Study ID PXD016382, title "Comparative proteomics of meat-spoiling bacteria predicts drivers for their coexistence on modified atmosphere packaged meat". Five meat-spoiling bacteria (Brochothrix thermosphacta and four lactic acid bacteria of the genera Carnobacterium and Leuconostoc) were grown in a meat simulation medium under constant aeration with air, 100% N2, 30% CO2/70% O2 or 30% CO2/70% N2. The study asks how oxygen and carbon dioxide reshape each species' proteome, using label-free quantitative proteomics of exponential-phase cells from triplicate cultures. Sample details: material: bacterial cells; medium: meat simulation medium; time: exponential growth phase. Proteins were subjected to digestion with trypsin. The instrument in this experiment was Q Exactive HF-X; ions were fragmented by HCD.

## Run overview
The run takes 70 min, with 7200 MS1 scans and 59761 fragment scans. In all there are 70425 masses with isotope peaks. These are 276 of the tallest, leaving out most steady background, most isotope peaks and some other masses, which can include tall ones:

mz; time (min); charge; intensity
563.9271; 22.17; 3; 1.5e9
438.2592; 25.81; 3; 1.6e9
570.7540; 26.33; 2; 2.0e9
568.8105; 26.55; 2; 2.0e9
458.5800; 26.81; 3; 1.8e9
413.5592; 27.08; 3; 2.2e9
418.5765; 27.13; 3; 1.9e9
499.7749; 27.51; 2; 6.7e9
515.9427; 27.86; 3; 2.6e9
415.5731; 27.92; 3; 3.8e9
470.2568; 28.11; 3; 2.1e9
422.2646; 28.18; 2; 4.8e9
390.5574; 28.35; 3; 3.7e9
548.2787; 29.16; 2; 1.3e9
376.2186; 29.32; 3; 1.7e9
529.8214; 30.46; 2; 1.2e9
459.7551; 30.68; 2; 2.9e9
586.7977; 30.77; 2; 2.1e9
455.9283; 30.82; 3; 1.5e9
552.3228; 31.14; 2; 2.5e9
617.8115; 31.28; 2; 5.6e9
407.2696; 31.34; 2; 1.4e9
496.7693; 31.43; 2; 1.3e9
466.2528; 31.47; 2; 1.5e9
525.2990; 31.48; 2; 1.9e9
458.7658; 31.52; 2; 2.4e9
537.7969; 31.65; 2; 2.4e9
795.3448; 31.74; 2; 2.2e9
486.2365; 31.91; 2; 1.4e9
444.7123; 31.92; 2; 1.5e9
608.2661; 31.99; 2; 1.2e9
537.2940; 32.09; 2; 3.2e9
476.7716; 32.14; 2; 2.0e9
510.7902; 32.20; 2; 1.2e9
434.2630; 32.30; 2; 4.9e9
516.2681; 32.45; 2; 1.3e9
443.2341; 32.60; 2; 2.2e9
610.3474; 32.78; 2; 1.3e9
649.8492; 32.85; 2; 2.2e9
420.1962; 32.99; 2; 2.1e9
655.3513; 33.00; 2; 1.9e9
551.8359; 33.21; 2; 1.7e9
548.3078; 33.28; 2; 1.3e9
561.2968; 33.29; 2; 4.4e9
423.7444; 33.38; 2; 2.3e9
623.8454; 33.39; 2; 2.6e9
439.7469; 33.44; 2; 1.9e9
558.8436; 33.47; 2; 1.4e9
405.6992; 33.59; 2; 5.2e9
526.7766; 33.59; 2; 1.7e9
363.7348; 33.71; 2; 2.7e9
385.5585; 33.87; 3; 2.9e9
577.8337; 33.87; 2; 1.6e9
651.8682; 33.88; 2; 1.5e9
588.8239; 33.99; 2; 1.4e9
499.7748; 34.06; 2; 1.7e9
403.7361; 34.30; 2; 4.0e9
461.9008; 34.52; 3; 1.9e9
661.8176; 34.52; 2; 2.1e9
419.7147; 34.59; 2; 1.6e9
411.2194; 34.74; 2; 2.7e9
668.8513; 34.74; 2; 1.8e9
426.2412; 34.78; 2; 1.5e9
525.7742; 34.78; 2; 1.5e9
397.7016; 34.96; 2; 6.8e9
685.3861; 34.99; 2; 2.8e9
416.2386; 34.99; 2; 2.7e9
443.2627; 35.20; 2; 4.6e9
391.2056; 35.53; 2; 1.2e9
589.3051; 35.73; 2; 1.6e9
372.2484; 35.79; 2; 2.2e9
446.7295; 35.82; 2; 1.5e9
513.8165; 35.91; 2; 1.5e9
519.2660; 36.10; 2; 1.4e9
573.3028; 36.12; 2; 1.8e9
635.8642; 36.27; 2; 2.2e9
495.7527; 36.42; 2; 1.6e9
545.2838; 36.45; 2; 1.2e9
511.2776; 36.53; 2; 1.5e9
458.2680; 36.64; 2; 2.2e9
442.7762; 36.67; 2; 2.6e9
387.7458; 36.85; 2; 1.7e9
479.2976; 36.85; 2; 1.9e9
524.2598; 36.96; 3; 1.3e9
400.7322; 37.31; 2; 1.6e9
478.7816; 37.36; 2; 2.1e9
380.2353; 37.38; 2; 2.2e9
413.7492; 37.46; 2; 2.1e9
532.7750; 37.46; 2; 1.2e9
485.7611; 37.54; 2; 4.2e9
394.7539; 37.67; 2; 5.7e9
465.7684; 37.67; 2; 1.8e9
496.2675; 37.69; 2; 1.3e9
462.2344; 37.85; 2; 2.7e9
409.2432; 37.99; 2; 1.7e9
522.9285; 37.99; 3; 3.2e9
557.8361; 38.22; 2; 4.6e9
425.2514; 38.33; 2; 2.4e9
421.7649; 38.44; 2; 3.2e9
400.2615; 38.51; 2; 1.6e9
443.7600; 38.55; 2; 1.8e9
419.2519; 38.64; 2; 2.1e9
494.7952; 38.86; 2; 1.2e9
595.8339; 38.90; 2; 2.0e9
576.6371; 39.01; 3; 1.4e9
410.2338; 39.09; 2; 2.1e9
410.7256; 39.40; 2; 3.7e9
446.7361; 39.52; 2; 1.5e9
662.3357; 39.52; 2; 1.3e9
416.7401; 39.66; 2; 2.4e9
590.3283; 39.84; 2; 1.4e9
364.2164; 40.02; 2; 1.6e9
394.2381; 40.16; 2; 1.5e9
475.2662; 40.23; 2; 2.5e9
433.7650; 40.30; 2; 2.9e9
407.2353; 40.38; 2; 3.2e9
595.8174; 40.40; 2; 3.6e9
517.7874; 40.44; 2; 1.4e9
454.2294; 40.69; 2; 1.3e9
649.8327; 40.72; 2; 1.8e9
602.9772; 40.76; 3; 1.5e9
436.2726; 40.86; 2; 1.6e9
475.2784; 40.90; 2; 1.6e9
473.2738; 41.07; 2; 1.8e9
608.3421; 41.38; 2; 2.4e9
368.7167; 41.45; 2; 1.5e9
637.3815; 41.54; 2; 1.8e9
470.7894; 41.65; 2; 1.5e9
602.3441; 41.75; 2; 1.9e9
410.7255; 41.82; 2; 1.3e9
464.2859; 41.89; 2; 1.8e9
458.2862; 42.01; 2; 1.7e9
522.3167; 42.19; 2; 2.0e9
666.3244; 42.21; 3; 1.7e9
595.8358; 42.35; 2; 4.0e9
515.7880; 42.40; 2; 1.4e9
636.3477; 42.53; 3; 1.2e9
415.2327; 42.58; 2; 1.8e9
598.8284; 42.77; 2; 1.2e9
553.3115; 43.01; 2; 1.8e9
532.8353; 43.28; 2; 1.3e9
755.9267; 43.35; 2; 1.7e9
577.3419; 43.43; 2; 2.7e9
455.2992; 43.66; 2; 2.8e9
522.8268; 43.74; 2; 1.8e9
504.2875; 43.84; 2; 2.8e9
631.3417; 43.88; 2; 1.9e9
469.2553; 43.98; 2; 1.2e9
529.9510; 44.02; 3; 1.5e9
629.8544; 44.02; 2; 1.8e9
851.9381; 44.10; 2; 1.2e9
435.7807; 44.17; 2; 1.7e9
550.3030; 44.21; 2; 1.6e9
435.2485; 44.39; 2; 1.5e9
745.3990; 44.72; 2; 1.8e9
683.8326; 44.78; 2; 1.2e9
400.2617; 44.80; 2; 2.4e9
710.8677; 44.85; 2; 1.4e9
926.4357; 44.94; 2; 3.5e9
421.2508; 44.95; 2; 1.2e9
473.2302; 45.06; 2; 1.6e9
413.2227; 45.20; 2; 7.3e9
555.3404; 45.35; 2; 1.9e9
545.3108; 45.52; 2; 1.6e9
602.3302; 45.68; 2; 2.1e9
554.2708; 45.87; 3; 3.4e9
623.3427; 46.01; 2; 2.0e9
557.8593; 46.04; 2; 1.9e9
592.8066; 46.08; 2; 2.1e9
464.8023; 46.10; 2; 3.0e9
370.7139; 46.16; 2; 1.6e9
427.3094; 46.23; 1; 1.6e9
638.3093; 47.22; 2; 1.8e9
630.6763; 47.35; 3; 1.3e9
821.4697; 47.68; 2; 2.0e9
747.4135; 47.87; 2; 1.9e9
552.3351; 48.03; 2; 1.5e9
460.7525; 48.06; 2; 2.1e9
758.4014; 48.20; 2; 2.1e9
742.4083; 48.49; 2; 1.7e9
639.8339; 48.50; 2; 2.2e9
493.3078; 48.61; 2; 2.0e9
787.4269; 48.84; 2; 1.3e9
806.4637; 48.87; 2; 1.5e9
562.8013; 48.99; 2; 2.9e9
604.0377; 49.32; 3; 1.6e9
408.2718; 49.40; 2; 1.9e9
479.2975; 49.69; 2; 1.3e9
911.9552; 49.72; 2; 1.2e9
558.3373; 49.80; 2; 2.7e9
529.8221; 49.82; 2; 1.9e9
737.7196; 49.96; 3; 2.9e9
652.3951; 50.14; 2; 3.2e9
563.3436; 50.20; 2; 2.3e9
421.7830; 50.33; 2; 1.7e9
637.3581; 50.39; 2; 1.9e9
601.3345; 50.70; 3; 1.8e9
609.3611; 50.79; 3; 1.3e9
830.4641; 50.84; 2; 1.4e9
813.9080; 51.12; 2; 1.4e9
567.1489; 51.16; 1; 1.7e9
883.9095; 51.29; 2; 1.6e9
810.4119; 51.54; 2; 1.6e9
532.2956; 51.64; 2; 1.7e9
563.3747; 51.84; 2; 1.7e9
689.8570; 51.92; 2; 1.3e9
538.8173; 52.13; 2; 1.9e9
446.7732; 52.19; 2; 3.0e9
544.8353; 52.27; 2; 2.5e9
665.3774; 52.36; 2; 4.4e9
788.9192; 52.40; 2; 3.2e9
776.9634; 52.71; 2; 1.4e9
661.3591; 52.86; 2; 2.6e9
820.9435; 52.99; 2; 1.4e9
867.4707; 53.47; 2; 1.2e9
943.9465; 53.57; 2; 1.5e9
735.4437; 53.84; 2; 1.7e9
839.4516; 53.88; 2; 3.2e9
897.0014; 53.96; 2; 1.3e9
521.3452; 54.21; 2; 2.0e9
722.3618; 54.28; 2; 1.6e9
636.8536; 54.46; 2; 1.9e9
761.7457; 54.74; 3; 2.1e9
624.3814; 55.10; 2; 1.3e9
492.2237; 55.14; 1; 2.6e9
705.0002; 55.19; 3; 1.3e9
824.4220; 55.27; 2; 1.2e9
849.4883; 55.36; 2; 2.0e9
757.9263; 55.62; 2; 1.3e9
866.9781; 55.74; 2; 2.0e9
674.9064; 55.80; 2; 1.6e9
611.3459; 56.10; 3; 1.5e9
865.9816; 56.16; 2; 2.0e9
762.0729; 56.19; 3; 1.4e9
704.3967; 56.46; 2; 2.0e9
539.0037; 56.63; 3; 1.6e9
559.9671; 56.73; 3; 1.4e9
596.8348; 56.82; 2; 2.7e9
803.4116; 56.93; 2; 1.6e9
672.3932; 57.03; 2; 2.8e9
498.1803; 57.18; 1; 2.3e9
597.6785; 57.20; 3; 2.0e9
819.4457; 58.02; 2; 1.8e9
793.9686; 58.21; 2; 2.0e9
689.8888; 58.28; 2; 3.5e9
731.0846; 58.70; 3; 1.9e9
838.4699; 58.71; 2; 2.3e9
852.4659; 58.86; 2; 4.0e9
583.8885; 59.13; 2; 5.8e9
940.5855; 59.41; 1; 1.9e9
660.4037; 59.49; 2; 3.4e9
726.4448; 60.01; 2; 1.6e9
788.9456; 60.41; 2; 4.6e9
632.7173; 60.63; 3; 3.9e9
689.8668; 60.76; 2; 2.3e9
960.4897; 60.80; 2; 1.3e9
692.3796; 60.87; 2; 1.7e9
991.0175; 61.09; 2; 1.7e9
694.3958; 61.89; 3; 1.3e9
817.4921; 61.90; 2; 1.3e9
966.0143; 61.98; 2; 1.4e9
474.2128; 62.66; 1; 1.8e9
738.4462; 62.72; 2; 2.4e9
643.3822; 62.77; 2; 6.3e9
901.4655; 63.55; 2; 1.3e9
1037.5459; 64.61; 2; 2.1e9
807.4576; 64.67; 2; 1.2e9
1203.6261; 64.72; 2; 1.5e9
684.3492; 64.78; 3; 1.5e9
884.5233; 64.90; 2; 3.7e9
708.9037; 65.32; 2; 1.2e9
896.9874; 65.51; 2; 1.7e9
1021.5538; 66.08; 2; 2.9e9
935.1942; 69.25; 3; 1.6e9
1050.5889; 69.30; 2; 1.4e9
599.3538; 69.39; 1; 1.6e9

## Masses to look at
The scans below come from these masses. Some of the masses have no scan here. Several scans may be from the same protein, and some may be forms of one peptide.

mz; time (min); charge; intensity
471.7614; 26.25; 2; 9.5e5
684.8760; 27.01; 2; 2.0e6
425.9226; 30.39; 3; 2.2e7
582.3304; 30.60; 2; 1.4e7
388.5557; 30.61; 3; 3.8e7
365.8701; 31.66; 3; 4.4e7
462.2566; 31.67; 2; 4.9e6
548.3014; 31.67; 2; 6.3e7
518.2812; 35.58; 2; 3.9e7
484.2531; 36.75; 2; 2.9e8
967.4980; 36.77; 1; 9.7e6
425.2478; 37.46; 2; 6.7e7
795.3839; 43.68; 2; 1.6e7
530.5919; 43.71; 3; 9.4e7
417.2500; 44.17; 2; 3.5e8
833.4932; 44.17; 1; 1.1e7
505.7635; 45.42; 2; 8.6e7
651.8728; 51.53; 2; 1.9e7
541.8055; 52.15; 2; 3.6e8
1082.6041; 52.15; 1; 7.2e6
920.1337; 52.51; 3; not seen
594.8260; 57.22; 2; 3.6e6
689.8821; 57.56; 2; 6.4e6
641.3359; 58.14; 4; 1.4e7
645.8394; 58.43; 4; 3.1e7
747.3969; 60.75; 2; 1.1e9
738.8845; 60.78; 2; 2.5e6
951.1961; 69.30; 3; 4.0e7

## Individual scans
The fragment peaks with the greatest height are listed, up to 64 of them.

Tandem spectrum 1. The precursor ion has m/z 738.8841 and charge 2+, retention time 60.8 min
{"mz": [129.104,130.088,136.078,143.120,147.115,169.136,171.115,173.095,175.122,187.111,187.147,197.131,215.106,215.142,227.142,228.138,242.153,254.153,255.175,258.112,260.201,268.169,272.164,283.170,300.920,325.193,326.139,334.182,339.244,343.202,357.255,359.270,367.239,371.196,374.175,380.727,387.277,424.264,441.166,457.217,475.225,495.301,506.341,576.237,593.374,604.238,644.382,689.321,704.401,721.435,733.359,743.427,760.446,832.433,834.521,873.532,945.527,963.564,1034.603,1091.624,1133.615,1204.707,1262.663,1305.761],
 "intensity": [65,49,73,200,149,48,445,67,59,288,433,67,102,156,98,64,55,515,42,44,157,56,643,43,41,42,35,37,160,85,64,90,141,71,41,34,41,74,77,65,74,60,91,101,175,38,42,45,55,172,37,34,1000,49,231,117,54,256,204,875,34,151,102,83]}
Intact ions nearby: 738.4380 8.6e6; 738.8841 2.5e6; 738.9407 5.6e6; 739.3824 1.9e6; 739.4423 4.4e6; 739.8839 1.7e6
Assignment: DVEN(-nh3)YIPFEVLR, probability 0.75; else another sequence or form, probability 0.25
From: Small ribosomal subunit protein uS9 (rpsI, A0A1D2KUU8), if the peptide is right
Assigned peaks:
136.078  immonium Y
175.122  y1
187.111  a2
215.106  b2
326.139  b3-H2O
374.175  internal N(-nh3)YI
380.727  y6++
387.277  y3
441.166  b4
576.237  a5
604.238  b5
743.427  y6-NH3
760.446  y6
873.532  y7
1133.615  y9
1262.663  y10

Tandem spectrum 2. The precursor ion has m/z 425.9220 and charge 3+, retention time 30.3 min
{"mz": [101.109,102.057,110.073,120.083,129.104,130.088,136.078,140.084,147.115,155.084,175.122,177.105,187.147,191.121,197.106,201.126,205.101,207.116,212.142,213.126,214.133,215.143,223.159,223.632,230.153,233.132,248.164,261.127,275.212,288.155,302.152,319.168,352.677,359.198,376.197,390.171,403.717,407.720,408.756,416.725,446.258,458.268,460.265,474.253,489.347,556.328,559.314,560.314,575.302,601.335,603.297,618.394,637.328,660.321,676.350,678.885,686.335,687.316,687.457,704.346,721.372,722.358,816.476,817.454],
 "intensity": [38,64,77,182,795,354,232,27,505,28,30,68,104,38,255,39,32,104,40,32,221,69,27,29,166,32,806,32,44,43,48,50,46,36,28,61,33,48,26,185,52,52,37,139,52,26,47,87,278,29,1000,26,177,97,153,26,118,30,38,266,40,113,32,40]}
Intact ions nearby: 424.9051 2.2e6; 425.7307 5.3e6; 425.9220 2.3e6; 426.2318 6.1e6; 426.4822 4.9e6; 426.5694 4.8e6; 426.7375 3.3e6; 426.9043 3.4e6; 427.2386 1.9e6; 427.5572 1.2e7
Assignment: KMLSPTETLKK, probability 0.90
From: Glycerol-3-phosphate dehydrogenase (glpD, A0A2X0PVG8)
Assigned peaks:
101.109  a1
102.057  immonium E
129.104  y1-H2O
130.088  y1-NH3
147.115  y1
275.212  y2
408.756  y7++
460.265  b4
489.347  y4
618.394  y5

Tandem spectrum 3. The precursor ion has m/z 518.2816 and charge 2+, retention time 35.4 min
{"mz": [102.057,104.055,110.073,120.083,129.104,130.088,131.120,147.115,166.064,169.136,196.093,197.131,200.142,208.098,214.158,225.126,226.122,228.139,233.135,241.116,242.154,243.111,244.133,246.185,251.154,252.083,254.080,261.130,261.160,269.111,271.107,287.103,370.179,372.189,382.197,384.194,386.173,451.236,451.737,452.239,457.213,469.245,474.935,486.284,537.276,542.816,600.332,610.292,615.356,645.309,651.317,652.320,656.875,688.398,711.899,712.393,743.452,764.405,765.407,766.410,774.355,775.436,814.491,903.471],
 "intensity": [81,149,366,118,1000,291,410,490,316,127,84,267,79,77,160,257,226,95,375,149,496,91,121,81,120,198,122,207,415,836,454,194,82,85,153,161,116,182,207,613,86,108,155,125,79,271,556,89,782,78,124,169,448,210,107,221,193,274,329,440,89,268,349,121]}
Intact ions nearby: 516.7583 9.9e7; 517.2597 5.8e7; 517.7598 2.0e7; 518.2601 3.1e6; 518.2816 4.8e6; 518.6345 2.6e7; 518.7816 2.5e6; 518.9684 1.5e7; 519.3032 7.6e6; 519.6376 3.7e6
Assignment: M(ox)LSPTETLK, probability 0.90
From: Glycerol-3-phosphate dehydrogenase (glpD, A0A2X0PVG8)
Assigned peaks:
104.055  immonium M
130.088  y1-NH3
147.115  y1
233.135  a2
261.130  b2
688.398  y6

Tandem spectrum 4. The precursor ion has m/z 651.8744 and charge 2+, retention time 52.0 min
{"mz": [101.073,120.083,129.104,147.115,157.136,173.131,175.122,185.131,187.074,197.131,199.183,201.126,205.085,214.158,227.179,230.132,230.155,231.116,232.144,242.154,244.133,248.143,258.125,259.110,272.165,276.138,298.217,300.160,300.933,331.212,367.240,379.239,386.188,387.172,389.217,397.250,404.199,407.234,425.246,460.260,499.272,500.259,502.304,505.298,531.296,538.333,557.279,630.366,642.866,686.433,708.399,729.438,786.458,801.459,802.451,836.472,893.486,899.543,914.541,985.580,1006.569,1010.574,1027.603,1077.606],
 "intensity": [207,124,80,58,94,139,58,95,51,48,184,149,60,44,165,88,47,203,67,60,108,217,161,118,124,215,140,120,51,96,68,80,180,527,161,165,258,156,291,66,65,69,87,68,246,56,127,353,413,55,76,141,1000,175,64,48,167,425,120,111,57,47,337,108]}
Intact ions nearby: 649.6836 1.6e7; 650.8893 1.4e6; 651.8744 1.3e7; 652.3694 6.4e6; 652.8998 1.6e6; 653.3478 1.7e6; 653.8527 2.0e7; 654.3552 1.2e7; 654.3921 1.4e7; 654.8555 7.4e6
Assignment: QFQIGVVAEVGR, probability 0.99
From: Glycerol-3-phosphate dehydrogenase (glpD, A0A2X0PVG8)
Assigned peaks:
101.073  a1
120.083  immonium F
175.122  y1
214.158  internal QI-CO
232.144  y2
242.154  internal QI
248.143  a2
258.125  b2-H2O
259.110  b2-NH3
276.138  b2
300.160  internal VAE
331.212  y3
386.188  b3-H2O
387.172  b3-NH3
404.199  b3
460.260  y4
499.272  b4-H2O
500.259  b4-NH3
505.298  y10-H2O++
531.296  y5
557.279  b5-NH3
630.366  y6
642.866  parent-H2O++
729.438  y7
786.458  y8
899.543  y9
1010.574  y10-NH3
1027.603  y10

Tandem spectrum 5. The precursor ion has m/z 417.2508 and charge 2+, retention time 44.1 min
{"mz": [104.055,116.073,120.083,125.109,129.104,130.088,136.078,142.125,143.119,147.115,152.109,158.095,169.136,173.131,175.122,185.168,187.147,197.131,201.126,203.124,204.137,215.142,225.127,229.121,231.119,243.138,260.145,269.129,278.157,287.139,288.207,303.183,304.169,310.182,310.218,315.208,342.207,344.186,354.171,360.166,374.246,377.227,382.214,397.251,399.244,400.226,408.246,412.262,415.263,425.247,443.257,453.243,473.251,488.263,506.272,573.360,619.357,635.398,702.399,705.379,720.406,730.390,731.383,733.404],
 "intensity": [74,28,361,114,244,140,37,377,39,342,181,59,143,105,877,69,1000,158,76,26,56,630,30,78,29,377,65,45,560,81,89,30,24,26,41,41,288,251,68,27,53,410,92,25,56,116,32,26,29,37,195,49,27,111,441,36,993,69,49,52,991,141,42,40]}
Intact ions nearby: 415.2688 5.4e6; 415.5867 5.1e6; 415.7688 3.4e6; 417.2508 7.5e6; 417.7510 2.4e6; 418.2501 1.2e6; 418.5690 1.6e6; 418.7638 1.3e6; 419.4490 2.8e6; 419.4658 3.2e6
Assignment: LTIEVMK, probability 0.99
From: Glycerol-3-phosphate dehydrogenase (glpD, A0A2X0PVG8)
Assigned peaks:
104.055  immonium M
129.104  y1-H2O
130.088  y1-NH3
147.115  y1
187.147  a2
197.131  b2-H2O
201.126  internal EV-CO
203.124  internal VM-CO
215.142  b2
225.127  internal IE-H2O
229.121  internal EV
231.119  internal VM
243.138  internal IE
260.145  y2-H2O
278.157  y2
310.182  y5++
310.218  b3-H2O
342.207  internal IEV
344.186  internal TIE
360.166  internal EVM
377.227  y3
408.246  parent-H2O++
443.257  internal TIEV
473.251  internal IEVM
488.263  y4-H2O
506.272  y4
619.357  y5
702.399  y6-H2O
720.406  y6

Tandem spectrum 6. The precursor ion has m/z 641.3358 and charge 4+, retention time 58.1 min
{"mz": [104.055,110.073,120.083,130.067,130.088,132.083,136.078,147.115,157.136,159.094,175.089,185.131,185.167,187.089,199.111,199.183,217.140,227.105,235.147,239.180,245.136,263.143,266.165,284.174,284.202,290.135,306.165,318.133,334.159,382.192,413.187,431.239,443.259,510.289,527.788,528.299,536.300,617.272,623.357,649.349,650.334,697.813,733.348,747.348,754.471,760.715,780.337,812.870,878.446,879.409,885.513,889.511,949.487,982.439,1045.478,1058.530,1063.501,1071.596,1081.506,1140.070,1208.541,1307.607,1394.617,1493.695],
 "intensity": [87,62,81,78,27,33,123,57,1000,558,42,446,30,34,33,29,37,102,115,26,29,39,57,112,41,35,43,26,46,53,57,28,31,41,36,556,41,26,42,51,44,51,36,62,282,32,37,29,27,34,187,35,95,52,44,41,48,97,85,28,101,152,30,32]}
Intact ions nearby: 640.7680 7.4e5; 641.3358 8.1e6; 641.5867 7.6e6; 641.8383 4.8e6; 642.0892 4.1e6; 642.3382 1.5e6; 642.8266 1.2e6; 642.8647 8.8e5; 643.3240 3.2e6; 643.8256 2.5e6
Assignment: AIVYEN(-nh3)GPHVTTPEWMLLPFHK, probability 0.65; else another sequence or form, probability 0.35
From: Glycerol-3-phosphate dehydrogenase (glpD, A0A2X0PVG8), if the peptide is right
Assigned peaks:
104.055  immonium M
110.073  immonium H
120.083  immonium F
130.088  y1-NH3
136.078  immonium Y
147.115  y1
157.136  a2
159.094  immonium W
185.131  b2
199.111  internal TP
217.140  internal ML-CO
227.105  internal PE
235.147  internal VY-CO
245.136  internal ML
263.143  internal VY
266.165  y2-H2O
284.174  y2
284.202  b3
290.135  internal WM-CO
318.133  internal WM
382.192  internal PFH
413.187  internal PEW
431.239  y3
443.259  y7++
510.289  y4-H2O
527.788  y8-NH3++
528.299  y4
536.300  y8++
649.349  y10++
754.471  y6
885.513  y7
1058.530  y18++
1071.596  y8
1140.070  b20++

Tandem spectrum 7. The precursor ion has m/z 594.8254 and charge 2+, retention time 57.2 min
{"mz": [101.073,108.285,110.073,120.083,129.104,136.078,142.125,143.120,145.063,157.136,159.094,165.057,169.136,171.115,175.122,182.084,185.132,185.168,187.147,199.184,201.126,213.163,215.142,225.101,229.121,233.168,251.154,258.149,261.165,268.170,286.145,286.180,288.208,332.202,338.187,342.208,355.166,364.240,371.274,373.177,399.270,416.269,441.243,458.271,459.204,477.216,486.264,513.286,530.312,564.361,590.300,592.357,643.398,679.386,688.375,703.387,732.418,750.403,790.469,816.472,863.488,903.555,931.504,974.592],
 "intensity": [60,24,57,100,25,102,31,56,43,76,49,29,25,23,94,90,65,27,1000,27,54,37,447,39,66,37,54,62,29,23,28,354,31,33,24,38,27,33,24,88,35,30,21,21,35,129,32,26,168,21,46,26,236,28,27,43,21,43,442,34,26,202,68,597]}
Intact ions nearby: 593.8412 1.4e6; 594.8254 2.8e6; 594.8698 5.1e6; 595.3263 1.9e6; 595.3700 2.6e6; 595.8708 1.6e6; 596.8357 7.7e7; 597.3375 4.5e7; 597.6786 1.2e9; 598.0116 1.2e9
Assignment: SGLDLLIHSAY, probability 0.90
From: Ribosome-binding ATPase YchF (engD, A0A1D2KFK5)
Assigned peaks:
110.073  immonium H
136.078  immonium Y
145.063  b2
182.084  y1
258.149  b3
355.166  b4-H2O
373.177  b4
458.271  a5
459.204  y4-H2O
477.216  y4
486.264  b5
590.300  y5
703.387  y6
816.472  y7
931.504  y8

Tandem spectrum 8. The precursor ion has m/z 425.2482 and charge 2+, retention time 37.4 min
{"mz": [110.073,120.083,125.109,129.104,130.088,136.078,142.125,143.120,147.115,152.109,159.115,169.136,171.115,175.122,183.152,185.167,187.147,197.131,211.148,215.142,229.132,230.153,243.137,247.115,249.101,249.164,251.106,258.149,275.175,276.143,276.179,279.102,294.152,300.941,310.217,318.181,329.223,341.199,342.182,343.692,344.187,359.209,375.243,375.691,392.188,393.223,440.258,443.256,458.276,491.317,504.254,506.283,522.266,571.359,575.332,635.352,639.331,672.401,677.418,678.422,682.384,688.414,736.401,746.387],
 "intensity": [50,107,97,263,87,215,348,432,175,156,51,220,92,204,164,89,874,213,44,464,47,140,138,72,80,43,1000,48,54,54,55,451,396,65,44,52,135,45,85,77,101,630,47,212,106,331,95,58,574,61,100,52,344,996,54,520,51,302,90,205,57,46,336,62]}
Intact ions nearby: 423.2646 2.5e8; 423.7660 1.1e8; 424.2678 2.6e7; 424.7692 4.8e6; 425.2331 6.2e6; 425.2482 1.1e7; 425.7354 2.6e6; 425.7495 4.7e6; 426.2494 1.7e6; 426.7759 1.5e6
Compared with scan 5, this peptide measures about 15.99 Da heavier. Shared peaks include scan 5's b2 and y1. Shifted by that mass, divided by the ion's charge: scan 5's y2 to 294.152, y3 to 393.223, y4 to 522.266, y5 to 635.352, y5++ to 318.181.
Assignment: LTIEVM(ox)K, probability 0.99
From: Glycerol-3-phosphate dehydrogenase (glpD, A0A2X0PVG8)
Assigned peaks:
129.104  y1-H2O
130.088  y1-NH3
147.115  y1
187.147  a2
197.131  b2-H2O
215.142  b2
230.153  y2-CH4SO
276.143  y2-H2O
294.152  y2
310.217  b3-H2O
318.181  y5++
329.223  y3-CH4SO
344.187  internal TIE
393.223  y3
443.256  internal TIEV
504.254  y4-H2O
522.266  y4
635.352  y5
672.401  y6-CH4SO
736.401  y6

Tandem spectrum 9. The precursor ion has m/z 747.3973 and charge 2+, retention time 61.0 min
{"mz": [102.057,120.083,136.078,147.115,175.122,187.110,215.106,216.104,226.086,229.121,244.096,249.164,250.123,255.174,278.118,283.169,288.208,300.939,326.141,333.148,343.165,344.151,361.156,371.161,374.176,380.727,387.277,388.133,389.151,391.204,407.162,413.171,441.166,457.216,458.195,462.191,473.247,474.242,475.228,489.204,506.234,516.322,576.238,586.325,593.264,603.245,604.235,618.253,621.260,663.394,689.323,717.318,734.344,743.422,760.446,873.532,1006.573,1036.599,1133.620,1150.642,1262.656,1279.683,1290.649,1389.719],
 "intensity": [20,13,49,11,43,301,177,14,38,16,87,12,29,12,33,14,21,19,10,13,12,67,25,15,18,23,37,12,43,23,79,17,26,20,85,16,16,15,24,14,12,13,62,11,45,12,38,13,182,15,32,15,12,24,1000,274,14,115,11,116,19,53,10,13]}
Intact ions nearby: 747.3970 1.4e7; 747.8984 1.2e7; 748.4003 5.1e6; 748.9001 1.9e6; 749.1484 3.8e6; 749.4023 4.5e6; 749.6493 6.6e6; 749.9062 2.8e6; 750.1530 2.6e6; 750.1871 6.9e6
Assignment: DVENYIPFEVLR, probability 0.99
From: Small ribosomal subunit protein uS9 (rpsI, A0A1D2KUU8)
Assigned peaks:
102.057  immonium E
120.083  immonium F
136.078  immonium Y
175.122  y1
187.110  a2
215.106  b2
226.086  internal EN-H2O
229.121  internal VE
244.096  internal EN
250.123  internal NY-CO
278.118  internal NY
288.208  y2
326.141  b3-H2O
343.165  internal VEN
344.151  b3
374.176  internal PFE
380.727  y6++
387.277  y3
389.151  internal ENY-H2O
391.204  internal NYI
407.162  internal ENY
441.166  b4-NH3
458.195  b4
473.247  internal PFEV
506.234  internal VENY
516.322  y4
593.264  a5
603.245  b5-H2O
604.235  b5-NH3
621.260  b5
663.394  y5
717.318  b6-NH3
734.344  b6
743.422  y6-NH3
760.446  y6
873.532  y7
1036.599  y8
1133.620  y9-NH3
1150.642  y9
1262.656  y10-NH3
1279.683  y10

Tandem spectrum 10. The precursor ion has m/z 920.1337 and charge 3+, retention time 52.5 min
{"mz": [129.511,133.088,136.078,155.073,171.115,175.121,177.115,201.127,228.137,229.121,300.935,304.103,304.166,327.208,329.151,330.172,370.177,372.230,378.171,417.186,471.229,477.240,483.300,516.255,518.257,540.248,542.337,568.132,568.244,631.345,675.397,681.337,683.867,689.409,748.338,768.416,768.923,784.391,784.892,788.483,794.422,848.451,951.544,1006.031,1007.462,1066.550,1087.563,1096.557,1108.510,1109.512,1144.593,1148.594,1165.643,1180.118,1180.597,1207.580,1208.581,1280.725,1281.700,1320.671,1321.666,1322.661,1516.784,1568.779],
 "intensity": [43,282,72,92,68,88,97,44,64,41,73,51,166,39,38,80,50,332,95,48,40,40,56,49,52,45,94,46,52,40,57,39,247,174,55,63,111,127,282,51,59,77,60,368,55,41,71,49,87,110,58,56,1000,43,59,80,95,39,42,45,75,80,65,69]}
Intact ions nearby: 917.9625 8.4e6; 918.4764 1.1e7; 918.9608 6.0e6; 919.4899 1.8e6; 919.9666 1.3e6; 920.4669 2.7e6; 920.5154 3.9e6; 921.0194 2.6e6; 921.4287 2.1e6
Assignment: AGAEAANYPFATIDPNVGRVEVPDER, probability 0.90
From: Ribosome-binding ATPase YchF (engD, A0A1D2KFK5)
Assigned peaks:
136.078  immonium Y
175.121  y1
304.166  y2
329.151  b4
330.172  internal TID
471.229  b6
568.244  b7-NH3
683.867  y12++
748.338  b8
848.451  y15++
1006.031  y18++
1087.563  y19++
1144.593  y20++

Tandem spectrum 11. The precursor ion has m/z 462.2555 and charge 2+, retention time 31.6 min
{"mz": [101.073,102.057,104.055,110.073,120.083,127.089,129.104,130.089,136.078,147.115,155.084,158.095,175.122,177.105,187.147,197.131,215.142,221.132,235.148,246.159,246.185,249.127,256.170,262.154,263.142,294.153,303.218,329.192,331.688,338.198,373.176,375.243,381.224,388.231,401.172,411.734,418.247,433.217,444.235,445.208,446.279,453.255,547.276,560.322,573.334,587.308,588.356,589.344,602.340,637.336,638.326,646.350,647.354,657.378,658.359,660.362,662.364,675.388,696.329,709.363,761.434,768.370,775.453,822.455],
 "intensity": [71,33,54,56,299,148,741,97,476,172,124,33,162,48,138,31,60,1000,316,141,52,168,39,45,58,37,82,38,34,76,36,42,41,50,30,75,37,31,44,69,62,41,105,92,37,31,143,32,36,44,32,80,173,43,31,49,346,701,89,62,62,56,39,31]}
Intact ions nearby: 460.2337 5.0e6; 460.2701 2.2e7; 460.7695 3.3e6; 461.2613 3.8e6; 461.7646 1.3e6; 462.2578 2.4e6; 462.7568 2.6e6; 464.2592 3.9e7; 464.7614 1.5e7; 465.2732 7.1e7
Assignment: TFSGLDRK, probability 0.99
From: Glycerol-3-phosphate dehydrogenase (glpD, A0A2X0PVG8)
Assigned peaks:
120.083  immonium F
129.104  y1-H2O
130.089  y1-NH3
147.115  y1
221.132  a2
249.127  b2
303.218  y2
329.192  y6-H2O++
338.198  y6++
373.176  internal SGLD
411.734  y7++
418.247  y3
453.255  parent-H2O++
588.356  y5
657.378  y6-H2O
658.359  y6-NH3
675.388  y6
822.455  y7

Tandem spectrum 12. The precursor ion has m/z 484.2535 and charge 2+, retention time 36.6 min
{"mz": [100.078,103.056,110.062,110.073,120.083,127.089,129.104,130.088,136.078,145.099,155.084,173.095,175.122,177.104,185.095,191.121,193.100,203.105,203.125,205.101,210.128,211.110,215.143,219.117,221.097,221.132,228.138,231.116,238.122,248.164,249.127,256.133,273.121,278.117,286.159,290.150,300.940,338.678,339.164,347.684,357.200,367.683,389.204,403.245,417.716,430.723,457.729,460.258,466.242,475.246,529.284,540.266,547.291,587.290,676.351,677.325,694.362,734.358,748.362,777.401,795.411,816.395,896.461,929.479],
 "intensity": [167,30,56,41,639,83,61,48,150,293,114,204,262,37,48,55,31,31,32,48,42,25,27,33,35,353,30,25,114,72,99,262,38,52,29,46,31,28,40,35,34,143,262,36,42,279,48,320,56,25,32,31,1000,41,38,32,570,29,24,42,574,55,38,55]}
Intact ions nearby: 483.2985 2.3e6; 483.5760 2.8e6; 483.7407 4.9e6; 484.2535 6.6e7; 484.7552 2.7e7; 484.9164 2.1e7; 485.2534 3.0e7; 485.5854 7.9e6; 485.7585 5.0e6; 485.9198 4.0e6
Assignment: ATTFSGLDR, probability 0.99
From: Glycerol-3-phosphate dehydrogenase (glpD, A0A2X0PVG8)
Assigned peaks:
120.083  immonium F
145.099  a2
155.084  b2-H2O
173.095  b2
175.122  y1
185.095  internal TT-H2O
203.105  internal TT
221.132  internal TF-CO
231.116  internal TF-H2O
249.127  internal TF
256.133  b3-H2O
273.121  y2-NH3
290.150  y2
338.678  y6-H2O++
347.684  y6++
389.204  y7-H2O++
460.258  y4
475.246  parent-H2O++
529.284  y5-H2O
547.291  y5
676.351  y6-H2O
694.362  y6
777.401  y7-H2O
795.411  y7
896.461  y8

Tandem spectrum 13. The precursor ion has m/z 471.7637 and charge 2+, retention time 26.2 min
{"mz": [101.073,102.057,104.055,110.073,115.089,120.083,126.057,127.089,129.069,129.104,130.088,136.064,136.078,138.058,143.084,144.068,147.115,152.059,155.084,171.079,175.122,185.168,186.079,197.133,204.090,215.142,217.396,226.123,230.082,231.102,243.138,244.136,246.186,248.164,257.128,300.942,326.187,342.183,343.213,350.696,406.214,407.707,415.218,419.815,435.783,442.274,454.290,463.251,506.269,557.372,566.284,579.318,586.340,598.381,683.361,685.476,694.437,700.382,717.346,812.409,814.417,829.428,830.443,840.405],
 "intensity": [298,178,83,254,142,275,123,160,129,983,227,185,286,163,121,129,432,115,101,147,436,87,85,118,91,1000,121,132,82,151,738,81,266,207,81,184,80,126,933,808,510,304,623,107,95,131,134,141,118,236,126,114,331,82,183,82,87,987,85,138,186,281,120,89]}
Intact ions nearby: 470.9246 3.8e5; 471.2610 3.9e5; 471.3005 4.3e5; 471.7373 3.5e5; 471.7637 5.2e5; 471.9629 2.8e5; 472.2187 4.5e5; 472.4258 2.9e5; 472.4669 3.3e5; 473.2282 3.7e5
Assignment: LENDKPAR, probability 0.98
From: Ribosome-binding ATPase YchF (engD, A0A1D2KFK5)
Assigned peaks:
102.057  immonium E
175.122  y1
215.142  a2
230.082  internal ND
243.138  b2
326.187  y3-NH3
342.183  y6-NH3++
343.213  y3
350.696  y6++
406.214  y7-H2O++
415.218  y7++
463.251  parent-NH3++
586.340  y5
683.361  y6-NH3
700.382  y6
812.409  y7-NH3
829.428  y7

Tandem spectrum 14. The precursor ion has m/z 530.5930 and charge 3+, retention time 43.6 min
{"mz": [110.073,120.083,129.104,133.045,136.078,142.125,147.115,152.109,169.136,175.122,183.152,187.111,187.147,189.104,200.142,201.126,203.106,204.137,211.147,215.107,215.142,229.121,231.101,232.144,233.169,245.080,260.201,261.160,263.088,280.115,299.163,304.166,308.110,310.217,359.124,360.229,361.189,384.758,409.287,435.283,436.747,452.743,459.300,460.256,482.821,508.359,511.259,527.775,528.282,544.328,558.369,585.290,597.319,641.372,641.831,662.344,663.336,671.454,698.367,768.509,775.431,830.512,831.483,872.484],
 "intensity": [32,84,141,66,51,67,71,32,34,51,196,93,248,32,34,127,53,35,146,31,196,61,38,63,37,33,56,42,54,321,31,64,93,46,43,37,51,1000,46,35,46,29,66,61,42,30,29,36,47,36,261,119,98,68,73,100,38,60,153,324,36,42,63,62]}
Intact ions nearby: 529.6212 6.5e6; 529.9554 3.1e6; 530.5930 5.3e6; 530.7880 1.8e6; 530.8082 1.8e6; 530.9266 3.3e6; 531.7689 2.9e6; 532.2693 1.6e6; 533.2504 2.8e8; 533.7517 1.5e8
Assignment: C(cam)FIDENITHVEGR, probability 0.99
From: Ribosome-binding ATPase YchF (engD, A0A1D2KFK5)
Assigned peaks:
110.073  immonium H
120.083  immonium F
133.045  a1
175.122  y1
232.144  y2
280.115  a2
299.163  y5++
308.110  b2
359.124  internal DEN
361.189  y3
460.256  y4
527.775  y9++
528.282  y9++ iso1
585.290  y10++
597.319  y5
641.831  y11++
698.367  y6

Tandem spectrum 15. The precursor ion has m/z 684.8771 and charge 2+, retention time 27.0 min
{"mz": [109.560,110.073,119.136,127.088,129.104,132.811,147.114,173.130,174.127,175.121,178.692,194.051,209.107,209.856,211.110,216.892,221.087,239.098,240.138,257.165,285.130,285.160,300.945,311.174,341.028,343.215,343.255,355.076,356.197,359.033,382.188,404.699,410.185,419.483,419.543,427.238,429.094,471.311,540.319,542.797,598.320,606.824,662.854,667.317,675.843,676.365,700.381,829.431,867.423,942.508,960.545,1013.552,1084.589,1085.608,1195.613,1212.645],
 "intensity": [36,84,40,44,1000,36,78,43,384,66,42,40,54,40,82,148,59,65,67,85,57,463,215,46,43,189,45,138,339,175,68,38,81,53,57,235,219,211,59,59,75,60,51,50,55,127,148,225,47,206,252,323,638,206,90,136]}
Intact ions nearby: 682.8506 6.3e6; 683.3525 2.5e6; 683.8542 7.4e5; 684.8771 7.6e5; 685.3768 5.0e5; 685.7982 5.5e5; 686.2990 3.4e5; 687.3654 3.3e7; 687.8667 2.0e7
Compared with scan 13, this peptide measures about 426.23 Da heavier. Recurring here: scan 13's y1, y3, y6 and y7.
Assignment: (cam)-VQAALENDKPAR, probability 0.85; else another sequence or form, probability 0.15
From: Ribosome-binding ATPase YchF (engD, A0A1D2KFK5)
Assigned peaks:
129.104  a1
175.121  y1
257.165  a2
285.160  b2
343.215  y3
356.197  b3
427.238  b4
471.311  y4
540.319  b5
542.797  y10++
598.320  y11-NH3++
606.824  y11++
676.365  parent-NH3++
700.381  y6
829.431  y7
942.508  y8
1013.552  y9
1084.589  y10
1195.613  y11-NH3
1212.645  y11

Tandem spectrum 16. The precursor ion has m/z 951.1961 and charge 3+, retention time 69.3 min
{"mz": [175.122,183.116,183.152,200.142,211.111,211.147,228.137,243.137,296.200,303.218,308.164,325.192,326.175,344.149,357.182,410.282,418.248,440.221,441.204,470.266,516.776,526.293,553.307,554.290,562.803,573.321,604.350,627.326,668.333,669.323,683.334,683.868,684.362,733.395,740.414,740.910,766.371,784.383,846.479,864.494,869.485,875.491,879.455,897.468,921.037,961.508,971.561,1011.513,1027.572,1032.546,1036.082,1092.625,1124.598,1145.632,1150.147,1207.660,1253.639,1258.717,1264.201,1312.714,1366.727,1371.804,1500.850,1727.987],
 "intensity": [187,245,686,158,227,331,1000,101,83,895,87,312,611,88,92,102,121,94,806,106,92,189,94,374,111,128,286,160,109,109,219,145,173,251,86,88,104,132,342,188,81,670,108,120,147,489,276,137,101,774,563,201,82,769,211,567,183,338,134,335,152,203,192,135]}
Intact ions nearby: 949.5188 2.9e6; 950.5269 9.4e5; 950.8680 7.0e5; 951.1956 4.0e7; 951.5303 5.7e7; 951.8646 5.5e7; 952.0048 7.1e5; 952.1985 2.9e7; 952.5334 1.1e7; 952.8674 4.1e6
Assignment: INPLDDIETINLELILADLESVDKR, probability 0.99
From: Ribosome-binding ATPase YchF (engD, A0A1D2KFK5)
Assigned peaks:
175.122  y1
183.152  internal PL-CO
200.142  a2
211.111  b2-NH3
211.147  internal PL
228.137  b2
243.137  internal IE
303.218  y2
308.164  b3-NH3
325.192  b3
326.175  internal PLD
344.149  internal LDD
357.182  internal NLE
418.248  y3
440.221  internal NPLD
441.204  internal PLDD
470.266  internal INLE
516.776  y9++
553.307  b5
554.290  internal PLDDI
573.321  y10++
604.350  y5
668.333  b6
683.334  internal PLDDIE
733.395  y6
846.479  y7
864.494  y15++
875.491  y23+++
921.037  y16++
961.508  y8
971.561  y17++
1011.513  b9
1027.572  y18-NH3++
1032.546  y9
1036.082  y18++
1092.625  y19++
1124.598  b10
1145.632  y10
1150.147  y20++
1207.660  y21++
1258.717  y11
1264.201  y22++
1312.714  y23++
1371.804  y12
1500.850  y13
1727.987  y15

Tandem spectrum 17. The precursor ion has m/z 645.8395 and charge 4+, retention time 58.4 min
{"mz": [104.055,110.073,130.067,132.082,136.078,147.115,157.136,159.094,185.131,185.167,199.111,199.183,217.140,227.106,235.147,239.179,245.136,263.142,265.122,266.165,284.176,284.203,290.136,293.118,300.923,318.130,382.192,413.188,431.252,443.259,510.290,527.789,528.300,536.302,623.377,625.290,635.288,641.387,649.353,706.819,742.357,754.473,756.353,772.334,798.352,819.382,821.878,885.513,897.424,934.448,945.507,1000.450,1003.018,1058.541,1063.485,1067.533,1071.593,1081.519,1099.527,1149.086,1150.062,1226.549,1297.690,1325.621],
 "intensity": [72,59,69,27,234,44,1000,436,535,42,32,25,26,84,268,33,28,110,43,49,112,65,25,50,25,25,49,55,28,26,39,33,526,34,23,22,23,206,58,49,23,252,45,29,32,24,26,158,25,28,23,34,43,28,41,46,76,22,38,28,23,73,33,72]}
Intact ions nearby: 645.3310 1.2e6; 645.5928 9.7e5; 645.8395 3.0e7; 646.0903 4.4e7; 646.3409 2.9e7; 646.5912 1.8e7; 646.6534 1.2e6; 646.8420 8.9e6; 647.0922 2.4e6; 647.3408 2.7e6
Assignment: AIVYEN(deam)GPHVTTPEWMLLPFHK, probability 0.98
From: Glycerol-3-phosphate dehydrogenase (glpD, A0A2X0PVG8)
Assigned peaks:
104.055  immonium M
110.073  immonium H
136.078  immonium Y
147.115  y1
157.136  a2
159.094  immonium W
185.131  b2
199.111  internal TP
217.140  internal ML-CO
227.106  internal PE
235.147  internal VY-CO
245.136  internal ML
263.142  internal VY
265.122  internal YE-CO
266.165  y2-H2O
284.176  y2
284.203  b3
290.136  internal WM-CO
293.118  internal YE
318.130  internal WM
382.192  internal PFH
413.188  internal PEW
431.252  y3
443.259  y7++
510.290  y4-H2O
527.789  y8-NH3++
528.300  y4
536.302  y8++
641.387  y5
649.353  y10++
754.473  y6
885.513  y7
945.507  y16++
1003.018  y17++
1058.541  y18-H2O++
1067.533  y18++
1071.593  y8
1149.086  b20++
1297.690  y10

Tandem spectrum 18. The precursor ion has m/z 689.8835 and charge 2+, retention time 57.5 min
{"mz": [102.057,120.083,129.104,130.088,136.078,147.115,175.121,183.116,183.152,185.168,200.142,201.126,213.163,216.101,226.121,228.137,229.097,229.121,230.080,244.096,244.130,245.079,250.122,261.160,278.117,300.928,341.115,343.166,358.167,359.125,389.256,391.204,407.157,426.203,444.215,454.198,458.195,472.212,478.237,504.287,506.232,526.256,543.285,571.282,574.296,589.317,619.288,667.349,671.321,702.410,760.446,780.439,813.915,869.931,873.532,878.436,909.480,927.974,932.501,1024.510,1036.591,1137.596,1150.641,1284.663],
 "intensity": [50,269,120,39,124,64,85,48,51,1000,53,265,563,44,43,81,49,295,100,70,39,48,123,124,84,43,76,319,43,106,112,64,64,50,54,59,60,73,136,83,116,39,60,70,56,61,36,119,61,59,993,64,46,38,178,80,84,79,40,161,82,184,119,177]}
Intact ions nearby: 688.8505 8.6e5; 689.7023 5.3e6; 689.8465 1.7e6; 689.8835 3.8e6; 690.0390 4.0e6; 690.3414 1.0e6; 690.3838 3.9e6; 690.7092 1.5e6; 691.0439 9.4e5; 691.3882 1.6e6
Relative to scan 9, the neutral mass is about 115.03 Da lighter. Shared peaks include scan 9's y1, y6, y7, y8 and y9. Shifted by that mass: scan 9's b3 to 229.121 (b2 here), b4 to 343.166 (b3 here), b5 to 506.232 (b4 here).
Assignment: VENYIPFEVLR, probability 0.99
From: Small ribosomal subunit protein uS9 (rpsI, A0A1D2KUU8)
Assigned peaks:
102.057  immonium E
120.083  immonium F
136.078  immonium Y
175.121  y1
201.126  a2
229.121  b2
343.166  b3
391.204  internal NYI
478.237  a4
506.232  b4
760.446  y6
873.532  y7
1036.591  y8
1150.641  y9

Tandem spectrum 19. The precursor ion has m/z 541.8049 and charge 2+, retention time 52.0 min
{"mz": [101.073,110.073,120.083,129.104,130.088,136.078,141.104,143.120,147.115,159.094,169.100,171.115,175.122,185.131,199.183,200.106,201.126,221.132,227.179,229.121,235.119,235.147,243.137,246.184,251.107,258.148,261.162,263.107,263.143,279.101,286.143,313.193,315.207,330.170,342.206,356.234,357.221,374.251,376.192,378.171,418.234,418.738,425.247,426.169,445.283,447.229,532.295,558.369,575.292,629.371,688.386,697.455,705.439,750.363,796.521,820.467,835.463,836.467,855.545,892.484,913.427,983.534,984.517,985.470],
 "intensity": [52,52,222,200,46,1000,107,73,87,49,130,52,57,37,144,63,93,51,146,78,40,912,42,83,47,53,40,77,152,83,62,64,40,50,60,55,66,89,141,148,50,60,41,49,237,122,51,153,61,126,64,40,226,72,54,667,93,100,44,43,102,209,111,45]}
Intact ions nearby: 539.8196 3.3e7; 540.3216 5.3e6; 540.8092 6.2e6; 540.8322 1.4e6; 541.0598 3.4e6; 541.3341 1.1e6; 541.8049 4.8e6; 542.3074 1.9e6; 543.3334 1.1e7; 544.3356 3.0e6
Assignment: VYDFLAQVK, probability 0.99
From: Glycerol-3-phosphate dehydrogenase (glpD, A0A2X0PVG8)
Assigned peaks:
101.073  immonium Q
120.083  immonium F
129.104  y1-H2O
130.088  y1-NH3
136.078  immonium Y
147.115  y1
185.131  internal LA
200.106  internal AQ
235.147  a2
246.184  y2
251.107  internal YD-CO
261.162  internal FL
263.107  internal DF
263.143  b2
279.101  internal YD
313.193  internal LAQ
356.234  y3-H2O
357.221  y3-NH3
376.192  internal DFL
378.171  b3
426.169  internal YDF
445.283  y4
447.229  internal DFLA
558.369  y5
705.439  y6
820.467  y7
983.534  y8

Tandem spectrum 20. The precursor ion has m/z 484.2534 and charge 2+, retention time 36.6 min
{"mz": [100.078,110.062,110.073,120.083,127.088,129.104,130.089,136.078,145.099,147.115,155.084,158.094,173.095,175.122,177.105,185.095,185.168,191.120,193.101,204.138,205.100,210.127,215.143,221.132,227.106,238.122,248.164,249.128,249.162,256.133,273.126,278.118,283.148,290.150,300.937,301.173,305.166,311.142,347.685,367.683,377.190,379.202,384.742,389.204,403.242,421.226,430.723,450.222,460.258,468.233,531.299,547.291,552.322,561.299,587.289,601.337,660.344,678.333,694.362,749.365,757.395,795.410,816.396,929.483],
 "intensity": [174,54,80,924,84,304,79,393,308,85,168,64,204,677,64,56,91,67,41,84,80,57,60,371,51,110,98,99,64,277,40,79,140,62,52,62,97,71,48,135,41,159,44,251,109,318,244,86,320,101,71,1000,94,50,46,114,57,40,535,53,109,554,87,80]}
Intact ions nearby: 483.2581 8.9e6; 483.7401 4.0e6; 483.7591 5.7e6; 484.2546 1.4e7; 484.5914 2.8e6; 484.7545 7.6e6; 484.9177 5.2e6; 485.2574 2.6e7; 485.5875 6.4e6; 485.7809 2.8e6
The same precursor as scan 12 and at about the same time. The peaks in common include that scan's b2, y1, y2, y4, y5, y6, y6++ and y7.
Assignment: ATTFSGLDR, probability 0.99
From: Glycerol-3-phosphate dehydrogenase (glpD, A0A2X0PVG8)
Assigned peaks:
120.083  immonium F
145.099  a2
155.084  b2-H2O
158.094  y1-NH3
173.095  b2
175.122  y1
221.132  internal TF-CO
249.128  internal TF
256.133  b3-H2O
273.126  y2-NH3
290.150  y2
347.685  y6++
389.204  y7-H2O++
460.258  y4
547.291  y5
660.344  b7-H2O
694.362  y6
795.410  y7

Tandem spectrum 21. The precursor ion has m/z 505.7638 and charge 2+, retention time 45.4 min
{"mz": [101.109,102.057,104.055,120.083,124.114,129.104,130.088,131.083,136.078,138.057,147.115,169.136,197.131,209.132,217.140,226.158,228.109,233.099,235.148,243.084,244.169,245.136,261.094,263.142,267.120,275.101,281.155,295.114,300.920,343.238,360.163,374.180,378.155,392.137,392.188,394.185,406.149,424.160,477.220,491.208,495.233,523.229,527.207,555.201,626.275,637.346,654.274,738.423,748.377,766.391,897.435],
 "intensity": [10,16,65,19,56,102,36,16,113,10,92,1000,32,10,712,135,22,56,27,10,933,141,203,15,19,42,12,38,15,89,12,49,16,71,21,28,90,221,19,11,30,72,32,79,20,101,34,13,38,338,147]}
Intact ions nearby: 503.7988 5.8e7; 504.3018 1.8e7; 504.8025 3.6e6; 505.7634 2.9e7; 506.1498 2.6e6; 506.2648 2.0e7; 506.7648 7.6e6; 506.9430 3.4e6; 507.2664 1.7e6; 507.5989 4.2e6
Assignment: LMEMYVPK, probability 0.99
From: Ribosome-binding ATPase YchF (engD, A0A1D2KFK5)
Assigned peaks:
101.109  immonium K
102.057  immonium E
104.055  immonium M
129.104  y1-H2O
130.088  y1-NH3
136.078  immonium Y
147.115  y1
169.136  internal VP-CO
197.131  internal VP
217.140  a2
226.158  y2-H2O
233.099  internal ME-CO
235.148  internal YV-CO
243.084  internal ME-H2O
244.169  y2
245.136  b2
261.094  internal ME
263.142  internal YV
267.120  internal MY-CO
295.114  internal MY
343.238  y3
374.180  b3
392.137  internal MEM
394.185  internal MYV
406.149  internal EMY-H2O
424.160  internal EMY
523.229  internal EMYV
555.201  internal MEMY
637.346  y5
748.377  y6-H2O
766.391  y6
897.435  y7

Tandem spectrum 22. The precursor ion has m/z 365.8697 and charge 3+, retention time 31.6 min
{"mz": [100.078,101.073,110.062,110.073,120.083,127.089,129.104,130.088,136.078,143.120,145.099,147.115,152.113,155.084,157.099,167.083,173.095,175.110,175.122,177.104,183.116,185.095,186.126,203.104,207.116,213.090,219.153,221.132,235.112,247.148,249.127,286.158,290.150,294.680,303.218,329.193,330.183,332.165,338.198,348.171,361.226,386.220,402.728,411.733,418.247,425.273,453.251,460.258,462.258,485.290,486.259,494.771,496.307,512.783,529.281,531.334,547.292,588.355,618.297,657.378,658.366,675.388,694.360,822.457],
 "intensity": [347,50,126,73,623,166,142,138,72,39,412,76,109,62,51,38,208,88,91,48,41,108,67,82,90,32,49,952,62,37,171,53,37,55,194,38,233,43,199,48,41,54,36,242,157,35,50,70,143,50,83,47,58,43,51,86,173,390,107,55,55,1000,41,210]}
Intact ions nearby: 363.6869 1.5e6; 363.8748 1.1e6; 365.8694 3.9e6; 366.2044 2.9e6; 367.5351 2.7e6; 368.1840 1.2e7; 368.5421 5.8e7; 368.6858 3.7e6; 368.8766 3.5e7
Against scan 12, the neutral mass is about 128.09 Da heavier. Shared peaks include scan 12's b2. Moved by the same mass: that scan's y1 to 303.218 (y2 here), y2 to 418.247 (y3 here), y4 to 588.355 (y5 here), y5 to 675.388 (y6 here), y6 to 822.457 (y7 here).
Assignment: ATTFSGLDRK, probability 0.99
From: Glycerol-3-phosphate dehydrogenase (glpD, A0A2X0PVG8)
Assigned peaks:
120.083  immonium F
129.104  y1-H2O
130.088  y1-NH3
145.099  a2
147.115  y1
152.113  y2++
155.084  b2-H2O
173.095  b2
175.110  internal TT-CO
185.095  internal TT-H2O
203.104  internal TT
207.116  internal FS-CO
221.132  internal TF-CO
235.112  internal FS
249.127  internal TF
294.680  y5++
303.218  y2
329.193  y6-H2O++
338.198  y6++
402.728  y7-H2O++
411.733  y7++
418.247  y3
453.251  y8-H2O++
462.258  y8++
512.783  y9++
531.334  y4
588.355  y5
657.378  y6-H2O
658.366  y6-NH3
675.388  y6
822.457  y7

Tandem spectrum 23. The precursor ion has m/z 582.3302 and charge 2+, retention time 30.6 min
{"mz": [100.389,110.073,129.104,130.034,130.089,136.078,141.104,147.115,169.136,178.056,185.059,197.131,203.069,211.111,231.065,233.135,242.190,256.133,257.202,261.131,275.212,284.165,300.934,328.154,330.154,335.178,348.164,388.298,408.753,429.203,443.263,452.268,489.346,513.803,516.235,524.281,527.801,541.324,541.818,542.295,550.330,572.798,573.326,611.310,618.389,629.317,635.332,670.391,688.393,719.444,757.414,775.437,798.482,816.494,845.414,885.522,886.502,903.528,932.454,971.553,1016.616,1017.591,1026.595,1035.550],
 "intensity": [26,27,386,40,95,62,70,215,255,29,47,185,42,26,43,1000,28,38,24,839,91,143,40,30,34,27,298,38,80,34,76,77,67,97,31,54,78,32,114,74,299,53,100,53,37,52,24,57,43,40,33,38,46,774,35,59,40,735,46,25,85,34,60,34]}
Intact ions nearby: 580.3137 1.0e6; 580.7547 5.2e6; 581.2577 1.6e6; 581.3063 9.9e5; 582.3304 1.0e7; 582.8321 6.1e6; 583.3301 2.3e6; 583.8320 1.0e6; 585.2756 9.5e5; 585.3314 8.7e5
Against scan 3, the neutral mass is about 128.10 Da heavier. Shared peaks include that scan's b2 and y1. Shifted by that mass: that scan's y6 to 816.494 (y7 here).
Assignment: M(ox)LSPTETLKK, probability 0.99
From: Glycerol-3-phosphate dehydrogenase (glpD, A0A2X0PVG8)
Assigned peaks:
129.104  y1-H2O
130.089  y1-NH3
147.115  y1
197.131  b2-CH4SO
233.135  a2
242.190  internal LK
257.202  y2-H2O
261.131  b2
275.212  y2
284.165  b3-CH4SO
328.154  internal PTE
330.154  b3-H2O
348.164  b3
388.298  y3
408.753  y7++
429.203  internal PTET
443.263  y8-H2O++
452.268  y8++
489.346  y4
550.330  parent-CH4SO++
573.326  parent-H2O++
611.310  b6-CH4SO
618.389  y5
670.391  internal PTETLK
719.444  y6
798.482  y7-H2O
816.494  y7
885.522  y8-H2O
886.502  y8-NH3
903.528  y8
1016.616  y9

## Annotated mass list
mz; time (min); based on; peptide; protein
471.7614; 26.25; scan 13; LENDKPAR; engD
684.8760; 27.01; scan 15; (cam)-VQAALENDKPAR; engD
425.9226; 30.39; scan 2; KMLSPTETLKK; glpD
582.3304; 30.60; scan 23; M(ox)LSPTETLKK; glpD
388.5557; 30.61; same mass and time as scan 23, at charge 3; M(ox)LSPTETLKK; glpD
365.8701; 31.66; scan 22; ATTFSGLDRK; glpD
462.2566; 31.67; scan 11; TFSGLDRK; glpD
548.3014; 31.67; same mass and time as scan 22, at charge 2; ATTFSGLDRK; glpD
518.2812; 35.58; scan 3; M(ox)LSPTETLK; glpD
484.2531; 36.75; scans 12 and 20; ATTFSGLDR; glpD
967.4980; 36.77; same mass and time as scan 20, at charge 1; ATTFSGLDR; glpD
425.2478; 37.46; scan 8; LTIEVM(ox)K; glpD
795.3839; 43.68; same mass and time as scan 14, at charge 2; C(cam)FIDENITHVEGR; engD
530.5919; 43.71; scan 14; C(cam)FIDENITHVEGR; engD
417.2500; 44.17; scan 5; LTIEVMK; glpD
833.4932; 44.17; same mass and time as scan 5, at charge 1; LTIEVMK; glpD
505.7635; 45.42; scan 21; LMEMYVPK; engD
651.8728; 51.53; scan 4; QFQIGVVAEVGR; glpD
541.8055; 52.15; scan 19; VYDFLAQVK; glpD
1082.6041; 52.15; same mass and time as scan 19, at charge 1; VYDFLAQVK; glpD
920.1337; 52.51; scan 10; AGAEAANYPFATIDPNVGRVEVPDER; engD
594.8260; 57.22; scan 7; SGLDLLIHSAY; engD
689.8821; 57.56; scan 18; VENYIPFEVLR; rpsI
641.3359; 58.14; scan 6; AIVYEN(-nh3)GPHVTTPEWMLLPFHK (uncertain); glpD, if the peptide is right
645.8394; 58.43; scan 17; AIVYEN(deam)GPHVTTPEWMLLPFHK; glpD
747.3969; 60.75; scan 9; DVENYIPFEVLR; rpsI
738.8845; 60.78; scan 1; DVEN(-nh3)YIPFEVLR (uncertain); rpsI, if the peptide is right
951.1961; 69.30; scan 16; INPLDDIETINLELILADLESVDKR; engD

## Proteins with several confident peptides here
- Scans 2, 3, 4, 5, 8, 11, 12, 17, 19, 20, 22 and 23: 10 peptides of Glycerol-3-phosphate dehydrogenase (glpD, A0A2X0PVG8). These scans cover residues 2-11, 76-87, 90-111, 126-134, 140-150 and 175-181 of its 550 residues. Scan 6 may belong here too.
- Scans 7, 10, 13, 14, 15, 16 and 21: 7 peptides of Ribosome-binding ATPase YchF (engD, A0A1D2KFK5). These scans cover residues 25-50, 54-61, 106-143, 168-179 and 267-277 of its 366 residues.
- Scans 9 and 18: 2 peptides of Small ribosomal subunit protein uS9 (rpsI, A0A1D2KUU8). These scans cover residues 34-45 of its 130 residues. Scan 1 may belong here too.